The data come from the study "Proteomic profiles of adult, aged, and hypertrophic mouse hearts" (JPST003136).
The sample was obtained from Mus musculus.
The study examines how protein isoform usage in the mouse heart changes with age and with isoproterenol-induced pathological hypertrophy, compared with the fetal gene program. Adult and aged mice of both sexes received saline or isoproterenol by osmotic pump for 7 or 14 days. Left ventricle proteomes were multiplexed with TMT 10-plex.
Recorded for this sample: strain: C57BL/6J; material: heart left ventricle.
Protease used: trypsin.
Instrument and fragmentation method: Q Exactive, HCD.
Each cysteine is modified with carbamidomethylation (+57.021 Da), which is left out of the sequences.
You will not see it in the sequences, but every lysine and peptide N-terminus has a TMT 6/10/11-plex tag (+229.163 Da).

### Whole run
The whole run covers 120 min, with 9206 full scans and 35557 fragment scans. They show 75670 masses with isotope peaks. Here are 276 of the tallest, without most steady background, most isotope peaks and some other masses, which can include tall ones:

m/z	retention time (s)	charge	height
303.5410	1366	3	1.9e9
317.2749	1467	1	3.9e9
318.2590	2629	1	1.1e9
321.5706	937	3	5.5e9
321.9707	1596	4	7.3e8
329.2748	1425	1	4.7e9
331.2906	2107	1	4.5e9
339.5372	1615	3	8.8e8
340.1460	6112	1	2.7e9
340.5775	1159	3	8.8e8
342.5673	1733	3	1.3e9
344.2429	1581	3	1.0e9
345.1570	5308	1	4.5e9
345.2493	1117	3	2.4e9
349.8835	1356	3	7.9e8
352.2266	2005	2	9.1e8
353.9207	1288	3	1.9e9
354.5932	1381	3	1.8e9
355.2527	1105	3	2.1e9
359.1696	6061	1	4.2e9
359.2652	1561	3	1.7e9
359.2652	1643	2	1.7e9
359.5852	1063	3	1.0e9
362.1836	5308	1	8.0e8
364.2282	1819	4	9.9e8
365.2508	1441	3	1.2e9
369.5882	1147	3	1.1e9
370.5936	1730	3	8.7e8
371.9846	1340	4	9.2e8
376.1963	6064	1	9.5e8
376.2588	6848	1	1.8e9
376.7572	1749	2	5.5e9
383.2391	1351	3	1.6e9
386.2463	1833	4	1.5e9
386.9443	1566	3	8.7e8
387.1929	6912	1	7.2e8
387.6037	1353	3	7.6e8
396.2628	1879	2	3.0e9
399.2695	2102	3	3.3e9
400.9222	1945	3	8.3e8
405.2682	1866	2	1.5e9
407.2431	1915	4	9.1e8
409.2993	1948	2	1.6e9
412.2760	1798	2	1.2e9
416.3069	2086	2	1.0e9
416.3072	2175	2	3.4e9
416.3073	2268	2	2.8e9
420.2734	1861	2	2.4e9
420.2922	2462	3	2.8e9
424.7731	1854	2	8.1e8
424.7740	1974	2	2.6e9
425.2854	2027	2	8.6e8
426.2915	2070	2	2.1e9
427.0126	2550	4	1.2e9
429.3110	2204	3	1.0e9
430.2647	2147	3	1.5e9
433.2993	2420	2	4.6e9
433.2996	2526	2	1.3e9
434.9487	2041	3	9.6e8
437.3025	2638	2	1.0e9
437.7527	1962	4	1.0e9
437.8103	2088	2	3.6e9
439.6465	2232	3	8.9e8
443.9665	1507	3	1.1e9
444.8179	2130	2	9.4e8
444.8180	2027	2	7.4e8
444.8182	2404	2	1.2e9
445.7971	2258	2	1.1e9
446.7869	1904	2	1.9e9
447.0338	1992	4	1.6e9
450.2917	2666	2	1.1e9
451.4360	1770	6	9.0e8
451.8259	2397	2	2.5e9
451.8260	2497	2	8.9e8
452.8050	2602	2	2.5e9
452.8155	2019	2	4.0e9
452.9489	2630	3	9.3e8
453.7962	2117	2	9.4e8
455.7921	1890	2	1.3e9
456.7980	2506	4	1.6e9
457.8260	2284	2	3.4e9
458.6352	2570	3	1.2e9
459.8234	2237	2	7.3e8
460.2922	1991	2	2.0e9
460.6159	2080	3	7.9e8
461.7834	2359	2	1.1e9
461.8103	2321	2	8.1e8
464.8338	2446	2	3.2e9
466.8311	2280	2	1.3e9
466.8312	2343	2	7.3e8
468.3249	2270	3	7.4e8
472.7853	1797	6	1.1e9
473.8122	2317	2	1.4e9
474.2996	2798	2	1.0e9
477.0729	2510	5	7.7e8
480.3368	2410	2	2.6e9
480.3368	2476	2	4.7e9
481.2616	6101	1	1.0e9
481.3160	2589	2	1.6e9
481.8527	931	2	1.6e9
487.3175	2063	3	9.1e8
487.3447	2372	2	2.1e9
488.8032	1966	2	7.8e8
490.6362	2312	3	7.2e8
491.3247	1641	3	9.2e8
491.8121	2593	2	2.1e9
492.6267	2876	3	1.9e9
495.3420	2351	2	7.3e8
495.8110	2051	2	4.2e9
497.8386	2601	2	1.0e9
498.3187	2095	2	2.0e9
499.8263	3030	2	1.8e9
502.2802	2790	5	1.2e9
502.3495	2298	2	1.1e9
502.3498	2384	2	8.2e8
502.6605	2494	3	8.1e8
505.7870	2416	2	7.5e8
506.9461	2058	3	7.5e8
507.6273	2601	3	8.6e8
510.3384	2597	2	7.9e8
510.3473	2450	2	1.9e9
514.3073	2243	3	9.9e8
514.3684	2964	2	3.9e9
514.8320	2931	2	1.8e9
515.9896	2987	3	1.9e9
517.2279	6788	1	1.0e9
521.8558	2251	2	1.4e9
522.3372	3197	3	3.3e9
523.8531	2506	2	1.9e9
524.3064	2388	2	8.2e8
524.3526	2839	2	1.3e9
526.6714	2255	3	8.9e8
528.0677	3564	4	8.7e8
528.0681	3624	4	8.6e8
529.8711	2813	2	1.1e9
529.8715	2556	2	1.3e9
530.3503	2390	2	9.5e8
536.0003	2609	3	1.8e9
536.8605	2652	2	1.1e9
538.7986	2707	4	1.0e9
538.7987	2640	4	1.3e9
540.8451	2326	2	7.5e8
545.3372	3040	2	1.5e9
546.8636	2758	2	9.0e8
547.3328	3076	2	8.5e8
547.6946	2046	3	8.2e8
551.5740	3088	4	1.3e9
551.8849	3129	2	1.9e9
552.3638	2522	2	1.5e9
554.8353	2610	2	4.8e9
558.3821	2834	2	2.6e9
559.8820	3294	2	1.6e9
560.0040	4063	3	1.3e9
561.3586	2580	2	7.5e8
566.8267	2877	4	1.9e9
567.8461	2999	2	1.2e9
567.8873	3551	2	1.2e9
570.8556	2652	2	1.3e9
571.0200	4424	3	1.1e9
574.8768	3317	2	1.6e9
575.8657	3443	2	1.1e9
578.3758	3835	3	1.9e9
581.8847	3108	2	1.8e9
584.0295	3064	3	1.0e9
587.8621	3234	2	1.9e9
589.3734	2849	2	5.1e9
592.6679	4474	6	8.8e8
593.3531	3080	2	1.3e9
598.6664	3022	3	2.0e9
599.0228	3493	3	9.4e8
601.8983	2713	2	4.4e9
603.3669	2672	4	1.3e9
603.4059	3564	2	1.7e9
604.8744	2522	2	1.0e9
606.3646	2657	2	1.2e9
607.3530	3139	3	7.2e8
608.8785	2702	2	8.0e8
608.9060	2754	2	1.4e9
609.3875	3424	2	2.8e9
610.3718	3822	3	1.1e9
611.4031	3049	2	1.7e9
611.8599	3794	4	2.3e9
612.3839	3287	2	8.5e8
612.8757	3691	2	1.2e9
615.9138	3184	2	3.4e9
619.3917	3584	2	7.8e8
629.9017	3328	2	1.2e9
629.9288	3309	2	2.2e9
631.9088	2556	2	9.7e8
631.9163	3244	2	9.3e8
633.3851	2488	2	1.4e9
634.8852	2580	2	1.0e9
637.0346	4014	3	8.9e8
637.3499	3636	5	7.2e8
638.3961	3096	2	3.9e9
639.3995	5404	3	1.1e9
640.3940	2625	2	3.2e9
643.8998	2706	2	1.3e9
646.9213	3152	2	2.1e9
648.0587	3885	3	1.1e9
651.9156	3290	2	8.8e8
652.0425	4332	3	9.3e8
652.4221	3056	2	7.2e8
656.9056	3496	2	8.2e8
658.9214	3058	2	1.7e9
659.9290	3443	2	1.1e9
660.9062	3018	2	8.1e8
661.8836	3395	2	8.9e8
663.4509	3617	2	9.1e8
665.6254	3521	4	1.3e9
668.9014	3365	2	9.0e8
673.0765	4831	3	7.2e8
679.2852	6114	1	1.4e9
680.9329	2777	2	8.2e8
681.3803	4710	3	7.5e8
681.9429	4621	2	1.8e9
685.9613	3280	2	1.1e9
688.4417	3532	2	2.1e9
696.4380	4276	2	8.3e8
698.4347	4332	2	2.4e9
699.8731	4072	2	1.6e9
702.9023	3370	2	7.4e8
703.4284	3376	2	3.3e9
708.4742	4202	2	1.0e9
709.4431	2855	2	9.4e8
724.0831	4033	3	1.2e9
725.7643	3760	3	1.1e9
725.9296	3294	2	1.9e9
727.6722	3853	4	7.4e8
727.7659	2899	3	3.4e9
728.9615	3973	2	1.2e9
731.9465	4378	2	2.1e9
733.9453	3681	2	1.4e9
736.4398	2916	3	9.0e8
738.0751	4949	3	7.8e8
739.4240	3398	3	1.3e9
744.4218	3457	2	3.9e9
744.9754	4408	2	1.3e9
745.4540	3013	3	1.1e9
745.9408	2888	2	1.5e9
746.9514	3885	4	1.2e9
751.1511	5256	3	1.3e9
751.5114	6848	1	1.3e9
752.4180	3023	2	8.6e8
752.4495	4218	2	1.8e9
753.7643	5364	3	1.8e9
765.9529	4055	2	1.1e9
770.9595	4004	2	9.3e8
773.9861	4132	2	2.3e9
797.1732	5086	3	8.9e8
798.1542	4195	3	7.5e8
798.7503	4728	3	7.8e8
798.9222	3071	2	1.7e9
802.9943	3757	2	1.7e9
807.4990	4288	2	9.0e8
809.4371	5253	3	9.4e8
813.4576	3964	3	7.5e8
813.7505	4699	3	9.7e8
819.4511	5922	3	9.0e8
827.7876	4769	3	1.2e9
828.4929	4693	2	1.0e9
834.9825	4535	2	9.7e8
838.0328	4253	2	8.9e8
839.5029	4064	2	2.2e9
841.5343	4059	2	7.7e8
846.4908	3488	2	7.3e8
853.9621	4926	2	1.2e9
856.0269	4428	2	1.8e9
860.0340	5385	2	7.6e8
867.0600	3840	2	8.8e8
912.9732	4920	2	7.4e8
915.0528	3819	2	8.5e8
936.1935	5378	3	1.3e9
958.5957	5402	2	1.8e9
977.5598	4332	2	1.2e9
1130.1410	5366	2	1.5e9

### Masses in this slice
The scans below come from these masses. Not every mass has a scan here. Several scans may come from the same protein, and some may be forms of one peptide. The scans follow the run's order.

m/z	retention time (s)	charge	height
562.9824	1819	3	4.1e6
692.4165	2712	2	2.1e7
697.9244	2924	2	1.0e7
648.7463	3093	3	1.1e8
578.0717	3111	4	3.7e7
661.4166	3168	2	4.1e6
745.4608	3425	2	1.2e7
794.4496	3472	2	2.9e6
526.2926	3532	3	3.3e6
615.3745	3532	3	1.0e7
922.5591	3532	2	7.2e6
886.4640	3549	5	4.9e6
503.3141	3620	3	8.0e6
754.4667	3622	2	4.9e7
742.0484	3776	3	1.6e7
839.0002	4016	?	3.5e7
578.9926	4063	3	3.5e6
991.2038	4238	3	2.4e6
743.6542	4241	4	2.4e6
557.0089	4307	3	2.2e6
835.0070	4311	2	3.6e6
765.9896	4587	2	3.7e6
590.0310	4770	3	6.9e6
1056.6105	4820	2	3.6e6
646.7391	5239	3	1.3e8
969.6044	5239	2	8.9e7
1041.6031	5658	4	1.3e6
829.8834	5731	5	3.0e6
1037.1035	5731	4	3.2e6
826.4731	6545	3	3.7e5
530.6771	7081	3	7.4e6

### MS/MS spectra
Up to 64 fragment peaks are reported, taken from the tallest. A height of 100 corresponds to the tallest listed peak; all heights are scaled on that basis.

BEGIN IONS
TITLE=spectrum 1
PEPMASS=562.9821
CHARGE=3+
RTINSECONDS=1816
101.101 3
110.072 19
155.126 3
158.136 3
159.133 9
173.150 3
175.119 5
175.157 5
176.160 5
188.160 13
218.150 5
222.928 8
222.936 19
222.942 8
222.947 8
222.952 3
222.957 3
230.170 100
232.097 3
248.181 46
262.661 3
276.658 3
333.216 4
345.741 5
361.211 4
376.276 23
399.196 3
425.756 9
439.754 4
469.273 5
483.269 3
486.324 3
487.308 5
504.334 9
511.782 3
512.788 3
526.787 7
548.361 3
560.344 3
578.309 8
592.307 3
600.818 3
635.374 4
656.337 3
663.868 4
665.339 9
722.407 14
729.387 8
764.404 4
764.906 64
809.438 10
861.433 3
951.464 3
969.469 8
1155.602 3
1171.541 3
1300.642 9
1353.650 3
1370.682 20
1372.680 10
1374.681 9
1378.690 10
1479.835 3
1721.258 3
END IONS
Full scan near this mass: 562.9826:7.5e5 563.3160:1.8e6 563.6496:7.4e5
Matches:
* MKCSSMQK [secure]
Peak assignments:
m/z 376.28: y1+
m/z 504.33: y2+
m/z 635.37: y3+
m/z 722.41: y4+
m/z 809.44: y5+
m/z 969.47: y6+
m/z 663.87: y7++
m/z 361.21: b1+
m/z 439.75: b3++
m/z 483.27: b4++
m/z 526.79: b5++
m/z 592.31: b6++
m/z 656.34: b7++
m/z 486.32: y2-H2O+
m/z 487.31: y2-NH3+
m/z 951.46: y6-H2O+
m/z 333.22: a1+
m/z 230.17: cleaved tag

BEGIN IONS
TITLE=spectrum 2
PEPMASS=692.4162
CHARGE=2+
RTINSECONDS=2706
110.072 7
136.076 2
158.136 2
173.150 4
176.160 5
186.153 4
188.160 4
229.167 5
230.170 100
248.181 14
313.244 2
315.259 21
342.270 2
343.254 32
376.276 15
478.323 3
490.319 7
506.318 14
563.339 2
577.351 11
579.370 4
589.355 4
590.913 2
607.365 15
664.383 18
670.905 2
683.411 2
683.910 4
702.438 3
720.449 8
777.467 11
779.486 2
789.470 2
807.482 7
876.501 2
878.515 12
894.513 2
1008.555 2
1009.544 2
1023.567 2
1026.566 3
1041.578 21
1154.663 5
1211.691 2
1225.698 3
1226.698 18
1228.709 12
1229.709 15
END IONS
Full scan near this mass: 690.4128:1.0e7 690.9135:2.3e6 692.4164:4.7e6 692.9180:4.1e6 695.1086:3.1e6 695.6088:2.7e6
Matches:
* IYTLSSNK [secure]
Peak assignments:
m/z 376.28: y1+
m/z 490.32: y2+
m/z 577.35: y3+
m/z 664.38: y4+
m/z 777.47: y5+
m/z 878.52: y6+
m/z 1041.58: y7+
m/z 343.25: b1+
m/z 506.32: b2+
m/z 607.37: b3+
m/z 720.45: b4+
m/z 807.48: b5+
m/z 894.51: b6+
m/z 1008.56: b7+
m/z 1023.57: y7-H2O+
m/z 589.36: b3-H2O+
m/z 702.44: b4-H2O+
m/z 789.47: b5-H2O+
m/z 876.50: b6-H2O+
m/z 315.26: a1+
m/z 478.32: a2+
m/z 579.37: a3+
m/z 779.49: a5+
m/z 683.41: parent-H2O++
m/z 136.08: immonium Y
m/z 230.17: cleaved tag
m/z 683.91: parent-H2O++ isotope

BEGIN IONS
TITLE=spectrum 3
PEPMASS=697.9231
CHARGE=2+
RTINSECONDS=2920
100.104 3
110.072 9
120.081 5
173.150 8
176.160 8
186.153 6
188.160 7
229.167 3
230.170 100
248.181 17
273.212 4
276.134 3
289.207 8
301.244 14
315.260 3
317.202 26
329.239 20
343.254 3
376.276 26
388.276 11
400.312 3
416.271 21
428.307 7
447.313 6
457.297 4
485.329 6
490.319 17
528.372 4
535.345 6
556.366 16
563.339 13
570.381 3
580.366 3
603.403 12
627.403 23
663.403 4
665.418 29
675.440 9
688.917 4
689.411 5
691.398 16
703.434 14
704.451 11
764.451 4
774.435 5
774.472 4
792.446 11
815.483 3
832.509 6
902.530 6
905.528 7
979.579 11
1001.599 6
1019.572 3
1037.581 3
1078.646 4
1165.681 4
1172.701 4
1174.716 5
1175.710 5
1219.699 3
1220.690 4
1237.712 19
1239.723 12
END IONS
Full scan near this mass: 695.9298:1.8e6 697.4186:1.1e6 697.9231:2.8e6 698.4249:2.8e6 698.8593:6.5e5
Matches:
* SVFQTINK [secure]
Peak assignments:
m/z 376.28: y1+
m/z 490.32: y2+
m/z 603.40: y3+
m/z 704.45: y4+
m/z 832.51: y5+
m/z 979.58: y6+
m/z 1078.65: y7+
m/z 317.20: b1+
m/z 416.27: b2+
m/z 563.34: b3+
m/z 691.40: b4+
m/z 792.45: b5+
m/z 905.53: b6+
m/z 1019.57: b7+
m/z 815.48: y5-NH3+
m/z 774.44: b5-H2O+
m/z 289.21: a1+
m/z 388.28: a2+
m/z 535.35: a3+
m/z 663.40: a4+
m/z 764.45: a5+
m/z 688.92: parent-H2O++
m/z 689.41: parent-NH3++
m/z 120.08: immonium F
m/z 230.17: cleaved tag

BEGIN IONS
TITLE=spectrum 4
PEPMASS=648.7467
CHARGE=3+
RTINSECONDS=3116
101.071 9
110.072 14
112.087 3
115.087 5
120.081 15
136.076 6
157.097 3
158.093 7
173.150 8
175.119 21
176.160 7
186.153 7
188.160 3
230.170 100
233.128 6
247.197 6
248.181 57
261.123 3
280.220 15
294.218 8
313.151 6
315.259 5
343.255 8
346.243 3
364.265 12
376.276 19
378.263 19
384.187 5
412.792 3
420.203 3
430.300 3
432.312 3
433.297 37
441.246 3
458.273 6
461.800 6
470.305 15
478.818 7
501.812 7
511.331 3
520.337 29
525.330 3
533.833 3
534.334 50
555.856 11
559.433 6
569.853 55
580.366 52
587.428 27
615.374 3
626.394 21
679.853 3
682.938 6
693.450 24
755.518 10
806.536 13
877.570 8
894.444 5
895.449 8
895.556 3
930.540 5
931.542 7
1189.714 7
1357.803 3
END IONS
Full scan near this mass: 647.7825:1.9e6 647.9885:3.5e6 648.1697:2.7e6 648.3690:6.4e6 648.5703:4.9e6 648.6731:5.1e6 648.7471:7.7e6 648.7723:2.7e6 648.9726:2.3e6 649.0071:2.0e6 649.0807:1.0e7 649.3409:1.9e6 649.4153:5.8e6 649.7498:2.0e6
Matches:
* KPAPSQALLFGK [secure]
Peak assignments:
m/z 376.28: y1+
m/z 433.30: y2+
m/z 580.37: y3+
m/z 693.45: y4+
m/z 806.54: y5+
m/z 877.57: y6+
m/z 1189.71: y9+
m/z 1357.80: y11+
m/z 587.43: b1+
m/z 294.22: b1++
m/z 755.52: b3+
m/z 378.26: b3++
m/z 470.31: b5++
m/z 534.33: b6++
m/z 569.85: b7++
m/z 626.39: b8++
m/z 682.94: b9++
m/z 525.33: b6-H2O++
m/z 559.43: a1+
m/z 313.15: internal PSQ
m/z 384.19: internal APSQ
m/z 101.07: immonium Q
m/z 120.08: immonium F
m/z 230.17: cleaved tag

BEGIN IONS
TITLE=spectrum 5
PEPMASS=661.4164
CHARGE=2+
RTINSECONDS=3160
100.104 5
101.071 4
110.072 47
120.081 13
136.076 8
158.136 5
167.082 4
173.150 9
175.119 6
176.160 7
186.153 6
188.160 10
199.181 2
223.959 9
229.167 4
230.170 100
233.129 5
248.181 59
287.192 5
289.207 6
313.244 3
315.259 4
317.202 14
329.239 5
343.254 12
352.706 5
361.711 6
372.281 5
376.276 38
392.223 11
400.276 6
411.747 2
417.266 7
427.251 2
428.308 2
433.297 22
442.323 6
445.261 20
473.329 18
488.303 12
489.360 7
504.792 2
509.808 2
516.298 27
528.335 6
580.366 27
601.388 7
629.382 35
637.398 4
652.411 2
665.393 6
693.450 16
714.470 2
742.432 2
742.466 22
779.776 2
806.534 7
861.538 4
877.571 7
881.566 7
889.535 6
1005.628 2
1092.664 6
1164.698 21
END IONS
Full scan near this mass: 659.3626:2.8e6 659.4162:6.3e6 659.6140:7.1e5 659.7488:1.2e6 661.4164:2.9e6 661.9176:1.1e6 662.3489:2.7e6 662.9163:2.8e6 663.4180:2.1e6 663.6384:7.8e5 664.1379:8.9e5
Against scan 4, the neutral mass is about 622.40 Da lighter. Shared peaks include scan 4's y1+, y2+, y3+, y4+, y5+ and y6+.
Matches:
* SQALLFGK [secure]
Peak assignments:
m/z 376.28: y1+
m/z 433.30: y2+
m/z 580.37: y3+
m/z 693.45: y4+
m/z 806.53: y5+
m/z 877.57: y6+
m/z 1005.63: y7+
m/z 317.20: b1+
m/z 445.26: b2+
m/z 516.30: b3+
m/z 629.38: b4+
m/z 742.47: b5+
m/z 889.54: b6+
m/z 427.25: b2-H2O+
m/z 289.21: a1+
m/z 417.27: a2+
m/z 488.30: a3+
m/z 601.39: a4+
m/z 714.47: a5+
m/z 861.54: a6+
m/z 652.41: parent-H2O++
m/z 101.07: immonium Q
m/z 120.08: immonium F
m/z 230.17: cleaved tag

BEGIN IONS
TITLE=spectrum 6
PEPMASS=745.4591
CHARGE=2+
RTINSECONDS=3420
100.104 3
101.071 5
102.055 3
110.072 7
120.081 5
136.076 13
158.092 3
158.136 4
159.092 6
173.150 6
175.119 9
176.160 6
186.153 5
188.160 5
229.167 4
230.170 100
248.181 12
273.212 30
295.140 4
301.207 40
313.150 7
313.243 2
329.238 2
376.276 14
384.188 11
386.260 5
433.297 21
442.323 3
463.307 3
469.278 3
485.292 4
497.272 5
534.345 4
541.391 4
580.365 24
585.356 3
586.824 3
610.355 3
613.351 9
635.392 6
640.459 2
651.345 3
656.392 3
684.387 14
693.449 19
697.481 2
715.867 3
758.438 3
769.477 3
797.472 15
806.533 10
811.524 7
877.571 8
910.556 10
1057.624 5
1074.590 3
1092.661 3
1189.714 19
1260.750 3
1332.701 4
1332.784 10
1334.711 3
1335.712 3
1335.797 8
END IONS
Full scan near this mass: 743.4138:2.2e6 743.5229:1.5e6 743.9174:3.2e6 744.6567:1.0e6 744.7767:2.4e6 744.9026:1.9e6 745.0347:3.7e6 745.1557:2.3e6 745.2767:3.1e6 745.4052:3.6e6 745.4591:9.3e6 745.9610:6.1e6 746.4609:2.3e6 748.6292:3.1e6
Against scan 5, this peptide measures about 168.09 Da heavier. The peaks in common include scan 5's y1+, y2+, y3+, y4+, y5+ and y6+. Shifted by that mass: that scan's b1+ to 485.29 (b3+ here), b2+ to 613.35 (b4+ here), b3+ to 684.39 (b5+ here), b4+ to 797.47 (b6+ here), b5+ to 910.56 (b7+ here).
Matches:
* APSQALLFGK [secure]
Peak assignments:
m/z 376.28: y1+
m/z 433.30: y2+
m/z 580.37: y3+
m/z 693.45: y4+
m/z 806.53: y5+
m/z 877.57: y6+
m/z 1092.66: y8+
m/z 1189.71: y9+
m/z 301.21: b1+
m/z 485.29: b3+
m/z 613.35: b4+
m/z 684.39: b5+
m/z 797.47: b6+
m/z 910.56: b7+
m/z 1057.62: b8+
m/z 273.21: a1+
m/z 585.36: a4+
m/z 656.39: a5+
m/z 769.48: a6+
m/z 295.14: internal PSQ-H2O
m/z 313.15: internal PSQ
m/z 384.19: internal PSQA
m/z 497.27: internal PSQAL
m/z 610.36: internal PSQALL
m/z 101.07: immonium Q
m/z 120.08: immonium F
m/z 230.17: cleaved tag

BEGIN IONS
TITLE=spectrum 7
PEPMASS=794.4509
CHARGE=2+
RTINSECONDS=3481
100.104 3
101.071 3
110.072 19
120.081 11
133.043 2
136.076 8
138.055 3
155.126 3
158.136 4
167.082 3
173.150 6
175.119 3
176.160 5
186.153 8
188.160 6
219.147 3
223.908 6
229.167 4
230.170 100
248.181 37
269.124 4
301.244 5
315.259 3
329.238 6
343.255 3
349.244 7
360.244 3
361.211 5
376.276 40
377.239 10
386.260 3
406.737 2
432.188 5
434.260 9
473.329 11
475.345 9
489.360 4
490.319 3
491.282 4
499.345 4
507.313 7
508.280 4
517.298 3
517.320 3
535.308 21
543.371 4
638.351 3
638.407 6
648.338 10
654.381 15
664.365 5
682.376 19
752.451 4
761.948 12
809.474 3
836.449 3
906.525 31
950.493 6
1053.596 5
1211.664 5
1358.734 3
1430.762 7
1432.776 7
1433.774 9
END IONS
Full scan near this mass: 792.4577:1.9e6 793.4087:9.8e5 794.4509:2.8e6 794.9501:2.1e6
Matches:
* FGTFPGNYVK [secure]
Peak assignments:
m/z 376.28: y1+
m/z 475.35: y2+
m/z 638.41: y3+
m/z 752.45: y4+
m/z 809.47: y5+
m/z 906.53: y6+
m/z 1053.60: y7+
m/z 1211.66: y9+
m/z 377.24: b1+
m/z 434.26: b2+
m/z 535.31: b3+
m/z 682.38: b4+
m/z 836.45: b6+
m/z 950.49: b7+
m/z 517.30: b3-H2O+
m/z 664.37: b4-H2O+
m/z 349.24: a1+
m/z 507.31: a3+
m/z 654.38: a4+
m/z 269.12: internal PGN
m/z 432.19: internal PGNY
m/z 120.08: immonium F
m/z 136.08: immonium Y
m/z 230.17: cleaved tag

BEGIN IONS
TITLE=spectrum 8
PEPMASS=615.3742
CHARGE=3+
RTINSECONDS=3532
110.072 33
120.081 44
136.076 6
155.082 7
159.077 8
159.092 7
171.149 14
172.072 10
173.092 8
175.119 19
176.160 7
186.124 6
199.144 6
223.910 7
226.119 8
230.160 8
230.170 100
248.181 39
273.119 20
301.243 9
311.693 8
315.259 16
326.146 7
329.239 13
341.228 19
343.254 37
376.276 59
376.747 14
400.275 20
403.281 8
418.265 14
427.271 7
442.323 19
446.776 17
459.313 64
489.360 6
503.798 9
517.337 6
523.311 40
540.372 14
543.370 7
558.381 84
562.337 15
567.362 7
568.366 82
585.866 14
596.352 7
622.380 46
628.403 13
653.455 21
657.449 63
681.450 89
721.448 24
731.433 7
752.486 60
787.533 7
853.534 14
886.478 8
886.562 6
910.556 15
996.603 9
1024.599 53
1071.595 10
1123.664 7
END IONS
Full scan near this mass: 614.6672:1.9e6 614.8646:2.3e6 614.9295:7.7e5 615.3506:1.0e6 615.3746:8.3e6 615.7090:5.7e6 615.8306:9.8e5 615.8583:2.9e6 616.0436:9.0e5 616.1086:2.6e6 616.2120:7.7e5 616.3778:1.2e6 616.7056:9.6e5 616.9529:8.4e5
Matches:
* LGPALATGNVVVM[+15.9949]K [secure]
Peak assignments:
m/z 376.28: y1+
m/z 523.31: y2+
m/z 622.38: y3+
m/z 311.69: y3++
m/z 721.45: y4+
m/z 343.25: b1+
m/z 400.28: b2+
m/z 568.37: b4+
m/z 681.45: b5+
m/z 752.49: b6+
m/z 853.53: b7+
m/z 910.56: b8+
m/z 1024.60: b9+
m/z 1123.66: b10+
m/z 459.31: y2-CH4SO+
m/z 558.38: y3-CH4SO+
m/z 657.45: y4-CH4SO+
m/z 315.26: a1+
m/z 540.37: a4+
m/z 653.46: a5+
m/z 996.60: a9+
m/z 226.12: internal GPA
m/z 273.12: internal TGN
m/z 230.17: cleaved tag

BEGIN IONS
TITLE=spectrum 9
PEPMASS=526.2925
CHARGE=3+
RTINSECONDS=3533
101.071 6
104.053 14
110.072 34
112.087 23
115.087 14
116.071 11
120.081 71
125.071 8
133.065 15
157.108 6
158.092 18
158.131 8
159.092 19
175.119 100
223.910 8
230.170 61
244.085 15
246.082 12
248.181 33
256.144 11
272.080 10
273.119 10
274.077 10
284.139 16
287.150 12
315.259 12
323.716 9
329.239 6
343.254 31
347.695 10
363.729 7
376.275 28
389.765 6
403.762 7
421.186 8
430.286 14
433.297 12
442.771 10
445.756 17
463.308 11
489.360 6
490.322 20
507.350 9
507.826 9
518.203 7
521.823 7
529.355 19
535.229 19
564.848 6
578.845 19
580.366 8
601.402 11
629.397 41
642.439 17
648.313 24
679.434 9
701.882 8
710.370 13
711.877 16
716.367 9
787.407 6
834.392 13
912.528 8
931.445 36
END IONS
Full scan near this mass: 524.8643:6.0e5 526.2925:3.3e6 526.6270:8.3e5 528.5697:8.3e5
Matches:
* LFRPWLNMDR [secure]
Peak assignments:
m/z 175.12: y1+
m/z 421.19: y3+
m/z 535.23: y4+
m/z 648.31: y5+
m/z 834.39: y6+
m/z 931.45: y7+
m/z 343.25: b1+
m/z 490.32: b2+
m/z 323.72: b3++
m/z 521.82: b6++
m/z 578.85: b7++
m/z 701.88: b9++
m/z 157.11: y1-H2O+
m/z 158.09: y1-NH3+
m/z 273.12: y2-NH3+
m/z 518.20: y4-NH3+
m/z 629.40: b3-NH3+
m/z 363.73: b4-NH3++
m/z 912.53: b5-NH3+
m/z 315.26: a1+
m/z 256.14: internal PW-CO
m/z 284.14: internal PW
m/z 104.05: immonium M
m/z 112.09: immonium R-NH3
m/z 120.08: immonium F
m/z 159.09: immonium W
m/z 230.17: cleaved tag

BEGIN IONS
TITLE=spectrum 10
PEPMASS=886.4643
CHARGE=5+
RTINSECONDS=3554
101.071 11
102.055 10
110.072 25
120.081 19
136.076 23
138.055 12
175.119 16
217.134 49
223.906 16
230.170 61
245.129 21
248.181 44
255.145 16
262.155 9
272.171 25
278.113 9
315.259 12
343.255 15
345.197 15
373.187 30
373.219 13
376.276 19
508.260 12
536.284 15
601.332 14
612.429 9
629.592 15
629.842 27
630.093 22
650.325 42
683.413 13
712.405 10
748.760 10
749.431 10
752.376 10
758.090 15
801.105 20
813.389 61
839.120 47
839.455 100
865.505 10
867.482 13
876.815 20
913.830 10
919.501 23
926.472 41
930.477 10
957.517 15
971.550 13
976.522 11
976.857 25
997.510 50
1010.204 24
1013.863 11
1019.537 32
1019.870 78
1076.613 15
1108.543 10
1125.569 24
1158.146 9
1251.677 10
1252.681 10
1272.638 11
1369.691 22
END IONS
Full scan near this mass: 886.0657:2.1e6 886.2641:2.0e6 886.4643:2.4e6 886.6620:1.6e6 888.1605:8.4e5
Matches:
* IYTLSSNKPQRPGFSHENIQGGGEPFQALYNYTPR as its M+3 isotope [probable]
* IYTLSSNKPQRPGFSHEN[+0.9840]IQGGGEPFQALYNYTPR as its M+2 isotope [outside chance]
Either deamidation, or the instrument picked a heavier isotope.
Peak assignments (top candidate):
m/z 175.12: y1+
m/z 272.17: y2+
m/z 373.22: y3+
m/z 536.28: y4+
m/z 650.33: y5+
m/z 813.39: y6+
m/z 926.47: y7+
m/z 997.51: y8+
m/z 1125.57: y9+
m/z 1272.64: y10+
m/z 1369.69: y11+
m/z 343.26: b1+
m/z 683.41: b8++
m/z 712.41: b15+++
m/z 758.09: b16+++
m/z 801.11: b17+++
m/z 839.12: b18+++
m/z 876.82: b19+++
m/z 919.50: b20+++
m/z 957.52: b22+++
m/z 976.52: b23+++
m/z 1019.54: b24+++
m/z 255.15: y2-NH3+
m/z 1108.54: y9-NH3+
m/z 865.51: b11-NH3++
m/z 315.26: a1+
m/z 217.13: internal PF-CO
m/z 245.13: internal PF
m/z 278.11: internal YN
m/z 373.19: internal PFQ
m/z 101.07: immonium Q
m/z 102.06: immonium E
m/z 110.07: immonium H
m/z 120.08: immonium F
m/z 136.08: immonium Y
m/z 230.17: cleaved tag
m/z 839.46: b18+++ isotope
m/z 976.86: b23+++ isotope
m/z 1019.87: b24+++ isotope

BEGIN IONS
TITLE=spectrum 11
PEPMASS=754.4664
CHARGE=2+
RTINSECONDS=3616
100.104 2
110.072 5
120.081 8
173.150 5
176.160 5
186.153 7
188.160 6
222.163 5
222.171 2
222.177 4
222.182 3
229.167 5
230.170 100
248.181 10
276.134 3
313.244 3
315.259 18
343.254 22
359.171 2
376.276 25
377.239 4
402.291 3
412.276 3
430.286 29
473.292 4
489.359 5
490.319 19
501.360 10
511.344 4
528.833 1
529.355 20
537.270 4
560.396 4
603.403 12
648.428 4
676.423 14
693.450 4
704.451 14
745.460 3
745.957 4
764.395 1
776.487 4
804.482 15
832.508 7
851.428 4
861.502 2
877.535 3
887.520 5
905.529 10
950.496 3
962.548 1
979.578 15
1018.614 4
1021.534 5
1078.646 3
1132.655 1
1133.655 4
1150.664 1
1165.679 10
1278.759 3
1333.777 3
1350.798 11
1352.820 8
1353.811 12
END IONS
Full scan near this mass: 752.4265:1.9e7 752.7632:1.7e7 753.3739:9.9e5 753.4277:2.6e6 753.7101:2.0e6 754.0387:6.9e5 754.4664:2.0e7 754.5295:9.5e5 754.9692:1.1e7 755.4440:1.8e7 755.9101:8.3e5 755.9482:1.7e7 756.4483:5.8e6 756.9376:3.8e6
Compared with scan 3, this peptide measures about 113.09 Da heavier. Shared peaks include scan 3's y1+, y2+, y3+, y4+, y5+, y6+ and y7+. Moved by the same mass: scan 3's b1+ to 430.29 (b2+ here), b2+ to 529.36 (b3+ here), b3+ to 676.42 (b4+ here), b4+ to 804.48 (b5+ here), b5+ to 905.53 (b6+ here).
Matches:
* LSVFQTINK [secure]
Peak assignments:
m/z 376.28: y1+
m/z 490.32: y2+
m/z 603.40: y3+
m/z 704.45: y4+
m/z 832.51: y5+
m/z 979.58: y6+
m/z 1078.65: y7+
m/z 1165.68: y8+
m/z 343.25: b1+
m/z 430.29: b2+
m/z 529.36: b3+
m/z 676.42: b4+
m/z 804.48: b5+
m/z 905.53: b6+
m/z 1018.61: b7+
m/z 1132.66: b8+
m/z 473.29: y2-NH3+
m/z 962.55: y6-NH3+
m/z 412.28: b2-H2O+
m/z 511.34: b3-H2O+
m/z 887.52: b6-H2O+
m/z 315.26: a1+
m/z 402.29: a2+
m/z 501.36: a3+
m/z 648.43: a4+
m/z 776.49: a5+
m/z 877.54: a6+
m/z 745.46: parent-H2O++
m/z 745.96: parent-NH3++
m/z 276.13: internal FQ
m/z 120.08: immonium F
m/z 230.17: cleaved tag
Another precursor seems to contribute: FCINSVALK, 2+, precursor 755.45. Ions: y2+ 489.36, b2+ 537.27, y3+ 560.40, b4+ 764.40, b5+ 851.43, b6+ 950.50, b7+ 1021.53, y8+ 1133.66

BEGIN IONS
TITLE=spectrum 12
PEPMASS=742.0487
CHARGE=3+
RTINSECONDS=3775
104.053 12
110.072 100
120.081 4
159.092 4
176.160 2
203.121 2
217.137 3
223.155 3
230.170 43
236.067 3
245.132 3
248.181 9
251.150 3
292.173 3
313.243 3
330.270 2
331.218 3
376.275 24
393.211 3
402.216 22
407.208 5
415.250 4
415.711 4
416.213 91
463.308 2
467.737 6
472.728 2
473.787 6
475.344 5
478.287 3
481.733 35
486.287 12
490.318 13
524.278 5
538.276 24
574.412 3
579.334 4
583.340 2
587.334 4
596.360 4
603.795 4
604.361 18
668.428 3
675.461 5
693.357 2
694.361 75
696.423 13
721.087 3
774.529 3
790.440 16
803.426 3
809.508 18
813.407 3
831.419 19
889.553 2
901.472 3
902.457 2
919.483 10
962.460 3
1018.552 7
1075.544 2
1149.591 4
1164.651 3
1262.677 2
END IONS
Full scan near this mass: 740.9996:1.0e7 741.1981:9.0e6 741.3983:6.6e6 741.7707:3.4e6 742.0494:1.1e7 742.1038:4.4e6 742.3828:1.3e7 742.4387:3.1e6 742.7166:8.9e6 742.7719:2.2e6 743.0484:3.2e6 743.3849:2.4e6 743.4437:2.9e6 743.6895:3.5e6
Matches:
* TFTDHMLMVEWNNK [secure]
Peak assignments:
m/z 376.28: y1+
m/z 490.32: y2+
m/z 604.36: y3+
m/z 790.44: y4+
m/z 919.48: y5+
m/z 1018.55: y6+
m/z 1149.59: y7+
m/z 1262.68: y8+
m/z 331.22: b1+
m/z 478.29: b2+
m/z 579.33: b3+
m/z 694.36: b4+
m/z 831.42: b5+
m/z 416.21: b5++
m/z 962.46: b6+
m/z 481.73: b6++
m/z 1075.54: b7+
m/z 538.28: b7++
m/z 603.80: b8++
m/z 587.33: y3-NH3+
m/z 901.47: y5-H2O+
m/z 902.46: y5-NH3+
m/z 813.41: b5-H2O+
m/z 407.21: b5-H2O++
m/z 472.73: b6-H2O++
m/z 803.43: a5+
m/z 217.14: internal ML-CO
m/z 245.13: internal ML
m/z 104.05: immonium M
m/z 110.07: immonium H
m/z 120.08: immonium F
m/z 159.09: immonium W
m/z 230.17: cleaved tag

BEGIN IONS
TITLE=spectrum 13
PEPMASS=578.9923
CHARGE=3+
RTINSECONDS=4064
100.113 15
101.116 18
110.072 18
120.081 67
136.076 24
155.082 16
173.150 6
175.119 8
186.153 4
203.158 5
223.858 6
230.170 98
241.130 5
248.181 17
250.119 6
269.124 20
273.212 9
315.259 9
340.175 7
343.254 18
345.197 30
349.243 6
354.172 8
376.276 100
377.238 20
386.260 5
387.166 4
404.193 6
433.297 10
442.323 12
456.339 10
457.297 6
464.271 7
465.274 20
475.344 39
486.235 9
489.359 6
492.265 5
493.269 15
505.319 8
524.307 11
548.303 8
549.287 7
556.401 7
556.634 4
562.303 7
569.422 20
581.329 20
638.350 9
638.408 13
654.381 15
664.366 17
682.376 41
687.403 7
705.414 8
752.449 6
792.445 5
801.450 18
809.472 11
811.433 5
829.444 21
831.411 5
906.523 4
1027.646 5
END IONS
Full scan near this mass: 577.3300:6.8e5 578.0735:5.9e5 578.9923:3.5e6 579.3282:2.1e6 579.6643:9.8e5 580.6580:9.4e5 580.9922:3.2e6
Against scan 7, this peptide measures about 147.07 Da heavier. The peaks in common include that scan's b1+, y1+, y2+, y3+, y4+, y5+ and y6+. Shifted by that mass: that scan's b2+ to 581.33 (b3+ here), b3+ to 682.38 (b4+ here), b4+ to 829.44 (b5+ here).
Matches:
* FFGTFPGNYVK [secure]
Peak assignments:
m/z 376.28: y1+
m/z 475.34: y2+
m/z 638.41: y3+
m/z 752.45: y4+
m/z 809.47: y5+
m/z 906.52: y6+
m/z 377.24: b1+
m/z 524.31: b2+
m/z 581.33: b3+
m/z 682.38: b4+
m/z 829.44: b5+
m/z 792.45: y5-NH3+
m/z 664.37: b4-H2O+
m/z 811.43: b5-H2O+
m/z 349.24: a1+
m/z 654.38: a4+
m/z 801.45: a5+
m/z 155.08: internal PG
m/z 269.12: internal PGN
m/z 120.08: immonium F
m/z 136.08: immonium Y
m/z 230.17: cleaved tag

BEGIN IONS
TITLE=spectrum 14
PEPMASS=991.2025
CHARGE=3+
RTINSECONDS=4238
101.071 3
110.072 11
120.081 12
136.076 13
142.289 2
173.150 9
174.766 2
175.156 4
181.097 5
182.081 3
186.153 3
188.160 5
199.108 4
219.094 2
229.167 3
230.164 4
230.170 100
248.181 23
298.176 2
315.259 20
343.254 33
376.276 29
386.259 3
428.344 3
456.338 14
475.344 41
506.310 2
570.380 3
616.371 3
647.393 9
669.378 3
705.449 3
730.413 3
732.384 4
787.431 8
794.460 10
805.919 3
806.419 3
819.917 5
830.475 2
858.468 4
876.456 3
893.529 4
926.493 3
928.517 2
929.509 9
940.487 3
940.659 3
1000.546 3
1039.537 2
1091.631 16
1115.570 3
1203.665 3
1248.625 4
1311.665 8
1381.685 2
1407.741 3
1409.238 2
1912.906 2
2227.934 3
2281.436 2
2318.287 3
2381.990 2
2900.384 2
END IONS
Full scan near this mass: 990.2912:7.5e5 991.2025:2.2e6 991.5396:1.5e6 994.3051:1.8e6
Matches:
* LLCGGGAAADRGYFIQPTVFGDVK as its M+1 isotope [secure]
Peak assignments:
m/z 376.28: y1+
m/z 475.34: y2+
m/z 647.39: y4+
m/z 794.46: y5+
m/z 893.53: y6+
m/z 1091.63: y8+
m/z 928.52: y14++
m/z 343.25: b1+
m/z 456.34: b2+
m/z 616.37: b3+
m/z 730.41: b5+
m/z 787.43: b6+
m/z 858.47: b7+
m/z 929.51: b8+
m/z 1000.55: b9+
m/z 1115.57: b10+
m/z 819.92: b14++
m/z 876.46: b15++
m/z 940.49: b16++
m/z 1039.54: b18++
m/z 1248.63: b22++
m/z 1311.67: b12-NH3+
m/z 315.26: a1+
m/z 428.34: a2+
m/z 830.48: a7+
m/z 181.10: internal PT-H2O
m/z 199.11: internal PT
m/z 298.18: internal PTV
m/z 101.07: immonium Q
m/z 120.08: immonium F
m/z 136.08: immonium Y
m/z 230.17: cleaved tag

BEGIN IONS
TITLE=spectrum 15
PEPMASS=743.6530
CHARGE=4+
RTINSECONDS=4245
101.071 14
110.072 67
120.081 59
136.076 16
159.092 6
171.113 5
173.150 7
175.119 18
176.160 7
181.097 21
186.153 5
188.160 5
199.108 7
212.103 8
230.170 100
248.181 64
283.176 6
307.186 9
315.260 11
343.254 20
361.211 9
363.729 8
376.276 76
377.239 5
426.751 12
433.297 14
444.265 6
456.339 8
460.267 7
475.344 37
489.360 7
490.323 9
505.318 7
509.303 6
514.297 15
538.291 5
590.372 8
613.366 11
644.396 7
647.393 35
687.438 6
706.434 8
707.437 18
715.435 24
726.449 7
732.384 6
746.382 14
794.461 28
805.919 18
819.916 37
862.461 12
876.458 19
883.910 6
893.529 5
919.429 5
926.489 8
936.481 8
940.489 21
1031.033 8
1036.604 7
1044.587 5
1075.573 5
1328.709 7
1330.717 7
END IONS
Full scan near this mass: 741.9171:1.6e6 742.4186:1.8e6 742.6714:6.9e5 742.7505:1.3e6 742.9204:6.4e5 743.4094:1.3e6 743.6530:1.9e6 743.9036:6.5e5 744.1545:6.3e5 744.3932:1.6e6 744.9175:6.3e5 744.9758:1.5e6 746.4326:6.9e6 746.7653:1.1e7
Matches:
* LLCGGGAAADRGYFIQPTVFGDVK as its M+1 isotope [secure]
Peak assignments:
m/z 376.28: y1+
m/z 475.34: y2+
m/z 590.37: y3+
m/z 647.39: y4+
m/z 794.46: y5+
m/z 893.53: y6+
m/z 343.25: b1+
m/z 456.34: b2+
m/z 746.38: b13++
m/z 819.92: b14++
m/z 876.46: b15++
m/z 940.49: b16++
m/z 1031.03: b18-NH3++
m/z 315.26: a1+
m/z 101.07: immonium Q
m/z 120.08: immonium F
m/z 136.08: immonium Y
m/z 230.17: cleaved tag

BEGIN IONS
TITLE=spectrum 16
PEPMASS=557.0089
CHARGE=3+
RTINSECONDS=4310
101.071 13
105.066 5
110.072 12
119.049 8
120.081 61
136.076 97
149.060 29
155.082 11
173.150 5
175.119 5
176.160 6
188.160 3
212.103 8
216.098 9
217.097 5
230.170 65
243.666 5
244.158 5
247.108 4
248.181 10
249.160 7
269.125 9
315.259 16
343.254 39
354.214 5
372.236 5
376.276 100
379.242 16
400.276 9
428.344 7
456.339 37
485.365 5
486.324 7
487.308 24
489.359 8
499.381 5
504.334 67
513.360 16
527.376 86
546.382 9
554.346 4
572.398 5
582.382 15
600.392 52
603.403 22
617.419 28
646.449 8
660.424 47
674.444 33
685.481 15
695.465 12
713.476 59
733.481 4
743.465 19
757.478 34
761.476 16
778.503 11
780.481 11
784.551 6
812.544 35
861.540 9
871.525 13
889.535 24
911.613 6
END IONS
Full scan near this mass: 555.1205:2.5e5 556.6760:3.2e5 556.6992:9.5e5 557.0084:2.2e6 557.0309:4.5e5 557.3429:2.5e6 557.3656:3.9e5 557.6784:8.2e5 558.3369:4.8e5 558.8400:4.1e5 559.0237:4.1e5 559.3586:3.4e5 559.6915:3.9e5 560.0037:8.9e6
Matches:
* LIAFSQYLQK [secure]
Peak assignments:
m/z 376.28: y1+
m/z 504.33: y2+
m/z 617.42: y3+
m/z 780.48: y4+
m/z 343.25: b1+
m/z 456.34: b2+
m/z 527.38: b3+
m/z 674.44: b4+
m/z 761.48: b5+
m/z 889.54: b6+
m/z 486.32: y2-H2O+
m/z 487.31: y2-NH3+
m/z 244.16: y2-NH3++
m/z 600.39: y3-NH3+
m/z 743.47: b5-H2O+
m/z 871.53: b6-H2O+
m/z 315.26: a1+
m/z 428.34: a2+
m/z 499.38: a3+
m/z 646.45: a4+
m/z 733.48: a5+
m/z 861.54: a6+
m/z 216.10: internal SQ
m/z 101.07: immonium Q
m/z 120.08: immonium F
m/z 136.08: immonium Y
m/z 230.17: cleaved tag

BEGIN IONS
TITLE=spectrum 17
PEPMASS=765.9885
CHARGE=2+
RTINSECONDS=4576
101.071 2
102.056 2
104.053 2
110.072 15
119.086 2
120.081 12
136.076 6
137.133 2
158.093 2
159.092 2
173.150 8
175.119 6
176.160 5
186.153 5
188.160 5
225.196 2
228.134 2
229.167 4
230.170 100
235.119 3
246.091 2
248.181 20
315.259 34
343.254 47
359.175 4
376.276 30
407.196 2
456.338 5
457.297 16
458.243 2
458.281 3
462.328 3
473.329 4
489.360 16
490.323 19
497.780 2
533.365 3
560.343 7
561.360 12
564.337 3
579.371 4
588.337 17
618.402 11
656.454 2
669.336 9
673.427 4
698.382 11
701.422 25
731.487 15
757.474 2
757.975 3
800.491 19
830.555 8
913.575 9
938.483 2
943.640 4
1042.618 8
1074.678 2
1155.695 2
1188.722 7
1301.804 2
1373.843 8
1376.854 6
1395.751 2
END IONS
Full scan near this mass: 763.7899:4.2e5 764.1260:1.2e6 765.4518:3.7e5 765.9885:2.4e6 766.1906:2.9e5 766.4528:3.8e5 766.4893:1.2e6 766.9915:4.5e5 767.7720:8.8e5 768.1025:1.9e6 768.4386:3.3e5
Matches:
* INMLVIELK [secure]
Peak assignments:
m/z 376.28: y1+
m/z 489.36: y2+
m/z 618.40: y3+
m/z 731.49: y4+
m/z 830.56: y5+
m/z 943.64: y6+
m/z 1074.68: y7+
m/z 1188.72: y8+
m/z 343.25: b1+
m/z 457.30: b2+
m/z 588.34: b3+
m/z 701.42: b4+
m/z 800.49: b5+
m/z 913.58: b6+
m/z 1042.62: b7+
m/z 1155.70: b8+
m/z 315.26: a1+
m/z 560.34: a3+
m/z 673.43: a4+
m/z 757.47: parent-NH3++
m/z 246.09: internal NM
m/z 359.18: internal NML
m/z 458.24: internal NMLV
m/z 102.06: immonium E
m/z 104.05: immonium M
m/z 230.17: cleaved tag
m/z 757.98: parent-NH3++ isotope

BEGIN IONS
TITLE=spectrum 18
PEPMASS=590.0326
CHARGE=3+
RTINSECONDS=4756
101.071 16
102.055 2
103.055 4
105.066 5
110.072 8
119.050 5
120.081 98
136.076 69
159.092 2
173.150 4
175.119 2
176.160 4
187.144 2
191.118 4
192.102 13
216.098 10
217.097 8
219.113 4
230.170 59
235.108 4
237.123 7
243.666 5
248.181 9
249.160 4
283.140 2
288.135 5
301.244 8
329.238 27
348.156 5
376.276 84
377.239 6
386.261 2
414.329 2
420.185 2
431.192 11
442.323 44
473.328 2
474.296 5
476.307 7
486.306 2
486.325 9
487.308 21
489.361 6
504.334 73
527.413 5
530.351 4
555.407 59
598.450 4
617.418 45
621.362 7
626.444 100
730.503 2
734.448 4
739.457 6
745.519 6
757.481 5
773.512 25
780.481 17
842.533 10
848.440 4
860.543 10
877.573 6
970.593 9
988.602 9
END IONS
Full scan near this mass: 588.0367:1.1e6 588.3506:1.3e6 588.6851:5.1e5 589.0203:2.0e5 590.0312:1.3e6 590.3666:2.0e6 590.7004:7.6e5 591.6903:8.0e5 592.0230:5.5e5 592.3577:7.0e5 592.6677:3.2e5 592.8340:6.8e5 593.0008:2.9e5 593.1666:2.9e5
Compared with scan 16, the neutral mass is about 99.07 Da heavier. Recurring here: that scan's y1+, y2+, y3+ and y4+. Shifted by that mass: scan 16's b1+ to 442.32 (b2+ here), b2+ to 555.41 (b3+ here), b3+ to 626.44 (b4+ here), b4+ to 773.51 (b5+ here), b5+ to 860.54 (b6+ here).
Matches:
* VLIAFSQYLQK [secure]
Peak assignments:
m/z 376.28: y1+
m/z 504.33: y2+
m/z 617.42: y3+
m/z 780.48: y4+
m/z 329.24: b1+
m/z 442.32: b2+
m/z 555.41: b3+
m/z 626.44: b4+
m/z 773.51: b5+
m/z 860.54: b6+
m/z 988.60: b7+
m/z 486.33: y2-H2O+
m/z 487.31: y2-NH3+
m/z 842.53: b6-H2O+
m/z 970.59: b7-H2O+
m/z 301.24: a1+
m/z 414.33: a2+
m/z 527.41: a3+
m/z 598.45: a4+
m/z 745.52: a5+
m/z 191.12: internal AF-CO
m/z 216.10: internal SQ
m/z 217.10: internal FS-H2O
m/z 219.11: internal AF
m/z 235.11: internal FS
m/z 101.07: immonium Q
m/z 120.08: immonium F
m/z 136.08: immonium Y
m/z 230.17: cleaved tag

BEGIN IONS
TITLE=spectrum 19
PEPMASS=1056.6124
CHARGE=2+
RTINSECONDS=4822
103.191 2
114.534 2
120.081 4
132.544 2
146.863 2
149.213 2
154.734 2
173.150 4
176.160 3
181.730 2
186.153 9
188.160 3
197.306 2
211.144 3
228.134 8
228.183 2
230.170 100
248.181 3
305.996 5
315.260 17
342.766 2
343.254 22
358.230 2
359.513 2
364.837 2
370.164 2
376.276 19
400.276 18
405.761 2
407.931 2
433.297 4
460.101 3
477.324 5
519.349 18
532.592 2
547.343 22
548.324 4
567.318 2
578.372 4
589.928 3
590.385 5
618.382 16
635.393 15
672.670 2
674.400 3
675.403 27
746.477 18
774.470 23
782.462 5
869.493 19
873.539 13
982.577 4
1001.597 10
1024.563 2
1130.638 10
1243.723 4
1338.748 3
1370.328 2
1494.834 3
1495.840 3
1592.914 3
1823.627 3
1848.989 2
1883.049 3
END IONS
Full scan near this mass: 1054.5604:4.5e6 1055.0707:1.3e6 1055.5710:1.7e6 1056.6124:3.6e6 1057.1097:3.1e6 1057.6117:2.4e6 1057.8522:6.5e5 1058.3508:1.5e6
Matches:
* LGFAGVVQEISFGTTK [secure]
Peak assignments:
m/z 376.28: y1+
m/z 477.32: y2+
m/z 578.37: y3+
m/z 635.39: y4+
m/z 782.46: y5+
m/z 869.49: y6+
m/z 982.58: y7+
m/z 1338.75: y10+
m/z 1494.83: y12+
m/z 343.25: b1+
m/z 400.28: b2+
m/z 547.34: b3+
m/z 618.38: b4+
m/z 675.40: b5+
m/z 774.47: b6+
m/z 873.54: b7+
m/z 1001.60: b8+
m/z 1130.64: b9+
m/z 1243.72: b10+
m/z 315.26: a1+
m/z 519.35: a3+
m/z 590.39: a4+
m/z 746.48: a6+
m/z 228.13: internal VQ
m/z 120.08: immonium F
m/z 230.17: cleaved tag
m/z 1495.84: y12+ isotope

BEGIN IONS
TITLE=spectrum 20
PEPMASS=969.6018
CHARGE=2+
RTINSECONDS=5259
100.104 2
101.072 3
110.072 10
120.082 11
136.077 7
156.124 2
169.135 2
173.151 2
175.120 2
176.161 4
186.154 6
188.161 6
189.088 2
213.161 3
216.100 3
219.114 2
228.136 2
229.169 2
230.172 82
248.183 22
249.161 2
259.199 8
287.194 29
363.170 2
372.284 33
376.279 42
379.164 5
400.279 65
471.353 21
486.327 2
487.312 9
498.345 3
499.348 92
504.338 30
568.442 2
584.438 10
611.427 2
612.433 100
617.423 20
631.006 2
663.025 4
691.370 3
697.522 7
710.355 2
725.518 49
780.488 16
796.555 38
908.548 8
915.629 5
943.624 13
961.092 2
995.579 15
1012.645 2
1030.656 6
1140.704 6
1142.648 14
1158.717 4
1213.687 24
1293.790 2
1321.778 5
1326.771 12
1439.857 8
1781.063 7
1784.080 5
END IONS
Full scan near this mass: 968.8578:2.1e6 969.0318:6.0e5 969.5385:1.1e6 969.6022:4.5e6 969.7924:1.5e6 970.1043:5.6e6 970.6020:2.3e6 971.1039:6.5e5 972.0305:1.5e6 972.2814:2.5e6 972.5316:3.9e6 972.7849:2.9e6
Compared with scan 18, this peptide measures about 170.11 Da heavier. Recurring here: scan 18's y1+, y2+, y3+ and y4+. Shifted by that mass: that scan's b1+ to 499.35 (b3+ here), b2+ to 612.43 (b4+ here), b3+ to 725.52 (b5+ here), b4+ to 796.56 (b6+ here), b5+ to 943.62 (b7+ here).
Matches:
* GLVLIAFSQYLQK [probable]
Peak assignments:
m/z 376.28: y1+
m/z 504.34: y2+
m/z 617.42: y3+
m/z 780.49: y4+
m/z 908.55: y5+
m/z 995.58: y6+
m/z 1142.65: y7+
m/z 1213.69: y8+
m/z 1326.77: y9+
m/z 1439.86: y10+
m/z 287.19: b1+
m/z 400.28: b2+
m/z 499.35: b3+
m/z 612.43: b4+
m/z 725.52: b5+
m/z 796.56: b6+
m/z 943.62: b7+
m/z 1030.66: b8+
m/z 1158.72: b9+
m/z 1321.78: b10+
m/z 486.33: y2-H2O+
m/z 487.31: y2-NH3+
m/z 1012.65: b8-H2O+
m/z 1140.70: b9-H2O+
m/z 259.20: a1+
m/z 372.28: a2+
m/z 471.35: a3+
m/z 584.44: a4+
m/z 697.52: a5+
m/z 915.63: a7+
m/z 1293.79: a10+
m/z 961.09: parent-NH3++
m/z 213.16: internal LV
m/z 216.10: internal SQ
m/z 219.11: internal AF
m/z 363.17: internal FSQ
m/z 379.16: internal SQY
m/z 101.07: immonium Q
m/z 120.08: immonium F
m/z 136.08: immonium Y
m/z 230.17: cleaved tag

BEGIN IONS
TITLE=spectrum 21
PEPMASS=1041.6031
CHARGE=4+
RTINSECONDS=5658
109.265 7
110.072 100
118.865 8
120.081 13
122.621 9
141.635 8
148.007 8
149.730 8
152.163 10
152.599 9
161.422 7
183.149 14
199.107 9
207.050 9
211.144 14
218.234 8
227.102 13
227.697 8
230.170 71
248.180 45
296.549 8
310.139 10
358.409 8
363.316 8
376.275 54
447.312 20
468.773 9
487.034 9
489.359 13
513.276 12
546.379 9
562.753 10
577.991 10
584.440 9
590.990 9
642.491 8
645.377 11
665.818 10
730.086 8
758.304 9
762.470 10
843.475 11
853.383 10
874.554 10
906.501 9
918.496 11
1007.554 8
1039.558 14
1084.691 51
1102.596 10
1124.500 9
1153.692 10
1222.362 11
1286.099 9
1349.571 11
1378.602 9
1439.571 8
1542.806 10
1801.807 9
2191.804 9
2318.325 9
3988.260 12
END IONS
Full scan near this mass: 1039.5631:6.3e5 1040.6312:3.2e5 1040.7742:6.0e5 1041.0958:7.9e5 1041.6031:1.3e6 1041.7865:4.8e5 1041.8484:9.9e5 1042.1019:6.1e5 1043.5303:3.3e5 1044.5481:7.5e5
Matches:
* IAELEM[+15.9949]GLLHLQQNIEIPEISLPIHPIITNVAK as its M+2 isotope [probable]
Peak assignments:
m/z 376.28: y1+
m/z 447.31: y2+
m/z 546.38: y3+
m/z 874.55: y6+
m/z 1084.69: y8+
m/z 1102.60: b8+
m/z 918.50: b14++
m/z 1039.56: b16++
m/z 110.07: immonium H
m/z 230.17: cleaved tag

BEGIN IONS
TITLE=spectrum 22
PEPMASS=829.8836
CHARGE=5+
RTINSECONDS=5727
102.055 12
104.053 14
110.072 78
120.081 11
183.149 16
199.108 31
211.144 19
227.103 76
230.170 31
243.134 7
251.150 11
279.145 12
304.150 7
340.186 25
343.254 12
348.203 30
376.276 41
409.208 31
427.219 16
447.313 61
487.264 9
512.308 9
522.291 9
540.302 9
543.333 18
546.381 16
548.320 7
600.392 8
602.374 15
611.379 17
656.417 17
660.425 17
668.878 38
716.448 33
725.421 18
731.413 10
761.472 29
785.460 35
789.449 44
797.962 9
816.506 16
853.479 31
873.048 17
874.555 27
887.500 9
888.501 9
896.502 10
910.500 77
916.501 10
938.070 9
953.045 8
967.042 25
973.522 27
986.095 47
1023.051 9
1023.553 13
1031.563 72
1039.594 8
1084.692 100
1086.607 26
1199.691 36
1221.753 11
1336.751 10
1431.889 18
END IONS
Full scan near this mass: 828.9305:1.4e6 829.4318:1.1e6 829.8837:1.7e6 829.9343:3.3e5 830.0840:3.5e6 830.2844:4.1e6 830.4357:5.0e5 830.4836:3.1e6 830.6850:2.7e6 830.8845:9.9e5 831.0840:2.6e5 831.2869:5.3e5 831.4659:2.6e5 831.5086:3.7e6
Matches:
* IAELEMGLLHLQQNIEIPEISLPIHPIITNVAK [secure]
Peak assignments:
m/z 376.28: y1+
m/z 447.31: y2+
m/z 546.38: y3+
m/z 660.43: y4+
m/z 761.47: y5+
m/z 874.56: y6+
m/z 1084.69: y8+
m/z 1221.75: y9+
m/z 611.38: y9++
m/z 1431.89: y11+
m/z 716.45: y11++
m/z 816.51: y13++
m/z 873.05: y14++
m/z 986.10: y16++
m/z 343.25: b1+
m/z 543.33: b3+
m/z 656.42: b4+
m/z 785.46: b5+
m/z 916.50: b6+
m/z 973.52: b7+
m/z 1086.61: b8+
m/z 1199.69: b9+
m/z 1336.75: b10+
m/z 668.88: b10++
m/z 725.42: b11++
m/z 789.45: b12++
m/z 853.48: b13++
m/z 910.50: b14++
m/z 967.04: b15++
m/z 1031.56: b16++
m/z 602.37: y9-H2O++
m/z 1023.05: b16-NH3++
m/z 888.50: a6+
m/z 183.15: internal IP-CO
m/z 199.11: internal PE-CO
m/z 211.14: internal IP
m/z 227.10: internal PE
m/z 243.13: internal EL
m/z 251.15: internal LH
m/z 340.19: internal EIP
m/z 348.20: internal PIH
m/z 427.22: internal PEIS
m/z 540.30: internal PEISL
m/z 102.06: immonium E
m/z 104.05: immonium M
m/z 110.07: immonium H
m/z 230.17: cleaved tag
m/z 1023.55: b16-NH3++ isotope

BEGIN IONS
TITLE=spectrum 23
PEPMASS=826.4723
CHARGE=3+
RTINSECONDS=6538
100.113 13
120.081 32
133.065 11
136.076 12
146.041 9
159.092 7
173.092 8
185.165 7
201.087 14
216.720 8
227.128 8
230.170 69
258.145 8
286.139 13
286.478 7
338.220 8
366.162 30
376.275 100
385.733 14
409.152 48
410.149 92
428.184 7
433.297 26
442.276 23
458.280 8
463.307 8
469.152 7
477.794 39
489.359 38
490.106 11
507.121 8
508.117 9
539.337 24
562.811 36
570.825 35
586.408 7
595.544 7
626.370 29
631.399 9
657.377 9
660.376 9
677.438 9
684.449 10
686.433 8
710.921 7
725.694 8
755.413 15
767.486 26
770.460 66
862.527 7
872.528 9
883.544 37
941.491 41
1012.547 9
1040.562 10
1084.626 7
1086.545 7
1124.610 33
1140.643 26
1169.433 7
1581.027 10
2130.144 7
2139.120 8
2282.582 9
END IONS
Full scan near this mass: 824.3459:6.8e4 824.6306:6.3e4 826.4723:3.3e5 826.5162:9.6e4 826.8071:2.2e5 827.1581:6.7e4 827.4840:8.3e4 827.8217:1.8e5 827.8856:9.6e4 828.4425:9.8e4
Matches:
* EVQALIAEGIALVWESYK [secure]
Peak assignments:
m/z 376.28: y1+
m/z 539.34: y2+
m/z 626.37: y3+
m/z 755.41: y4+
m/z 941.49: y5+
m/z 1040.56: y6+
m/z 458.28: b2+
m/z 657.38: b4+
m/z 770.46: b5+
m/z 883.54: b6+
m/z 1140.64: b9+
m/z 660.38: y9-H2O++
m/z 136.08: immonium Y
m/z 159.09: immonium W
m/z 230.17: cleaved tag

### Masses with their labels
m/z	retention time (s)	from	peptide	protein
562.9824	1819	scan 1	MKCSSMQK	Alb
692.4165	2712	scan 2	IYTLSSNK	Sorbs2
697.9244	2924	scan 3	SVFQTINK	Slc16a1
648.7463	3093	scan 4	KPAPSQALLFGK	Bcat2
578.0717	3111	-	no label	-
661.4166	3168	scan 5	SQALLFGK	Bcat2
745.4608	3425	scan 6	APSQALLFGK	Bcat2
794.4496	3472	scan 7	FGTFPGNYVK	Sorbs2 (or a close relative)
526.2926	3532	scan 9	LFRPWLNMDR	Bcat2
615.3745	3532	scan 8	LGPALATGNVVVM[+15.9949]K	Aldh2
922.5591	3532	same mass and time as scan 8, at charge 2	LGPALATGNVVVM[+15.9949]K	Aldh2
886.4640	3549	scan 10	IYTLSSNKPQRPGFSHENIQGGGEPFQALYNYTPR as its M+3 isotope	Sorbs2
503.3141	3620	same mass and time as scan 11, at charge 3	LSVFQTINK	Slc16a1
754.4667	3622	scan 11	LSVFQTINK	Slc16a1
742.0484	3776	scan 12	TFTDHMLMVEWNNK	Bcat2
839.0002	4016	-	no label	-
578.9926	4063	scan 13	FFGTFPGNYVK	Sorbs2
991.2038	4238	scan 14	LLCGGGAAADRGYFIQPTVFGDVK as its M+1 isotope	Aldh2
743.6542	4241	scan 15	LLCGGGAAADRGYFIQPTVFGDVK as its M+1 isotope	Aldh2
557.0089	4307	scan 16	LIAFSQYLQK	Alb
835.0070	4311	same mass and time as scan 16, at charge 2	LIAFSQYLQK	Alb
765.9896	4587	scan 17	INMLVIELK	Dync1h1
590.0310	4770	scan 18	VLIAFSQYLQK	Alb
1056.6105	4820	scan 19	LGFAGVVQEISFGTTK	Cct5
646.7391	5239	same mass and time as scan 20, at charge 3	GLVLIAFSQYLQK	Alb
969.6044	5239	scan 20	GLVLIAFSQYLQK	Alb
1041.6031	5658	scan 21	IAELEM[+15.9949]GLLHLQQNIEIPEISLPIHPIITNVAK as its M+2 isotope	Dync1h1
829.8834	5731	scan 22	IAELEMGLLHLQQNIEIPEISLPIHPIITNVAK	Dync1h1
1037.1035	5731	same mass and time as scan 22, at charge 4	IAELEMGLLHLQQNIEIPEISLPIHPIITNVAK	Dync1h1
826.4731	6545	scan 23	EVQALIAEGIALVWESYK	Dync1h1
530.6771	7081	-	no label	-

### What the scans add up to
- Scans 1, 16, 18 and 20: 4 peptides of Albumin (Alb, P07724). These scans cover residues 45-57 and 222-229 of its 608 residues.
- Scans 2, 7, 10 and 13: 4 peptides of Sorbin and SH3 domain-containing protein 2 (Sorbs2, Q3UTJ2). These scans cover residues 1101-1135 and 1168-1178 of its 1180 residues. 1 of the peptides could also come from a close relative.
- Scans 3 and 11: 2 peptides of Monocarboxylate transporter 1 (Slc16a1, P53986). These scans cover residues 236-244 of its 493 residues.
- Scans 4, 5, 6, 9 and 12: 5 peptides of Branched-chain-amino-acid aminotransferase, mitochondrial (Bcat2, O35855). These scans cover residues 48-73 and 118-127 of its 393 residues.
- Scans 8, 14 and 15: 2 peptides of Aldehyde dehydrogenase, mitochondrial (Aldh2, P47738). These scans cover residues 198-211 and 386-409 of its 519 residues.
- Scans 17, 21, 22 and 23: 3 peptides of Cytoplasmic dynein 1 heavy chain 1 (Dync1h1, Q9JHU4). These scans cover residues 184-216, 809-826 and 1394-1402 of its 4644 residues.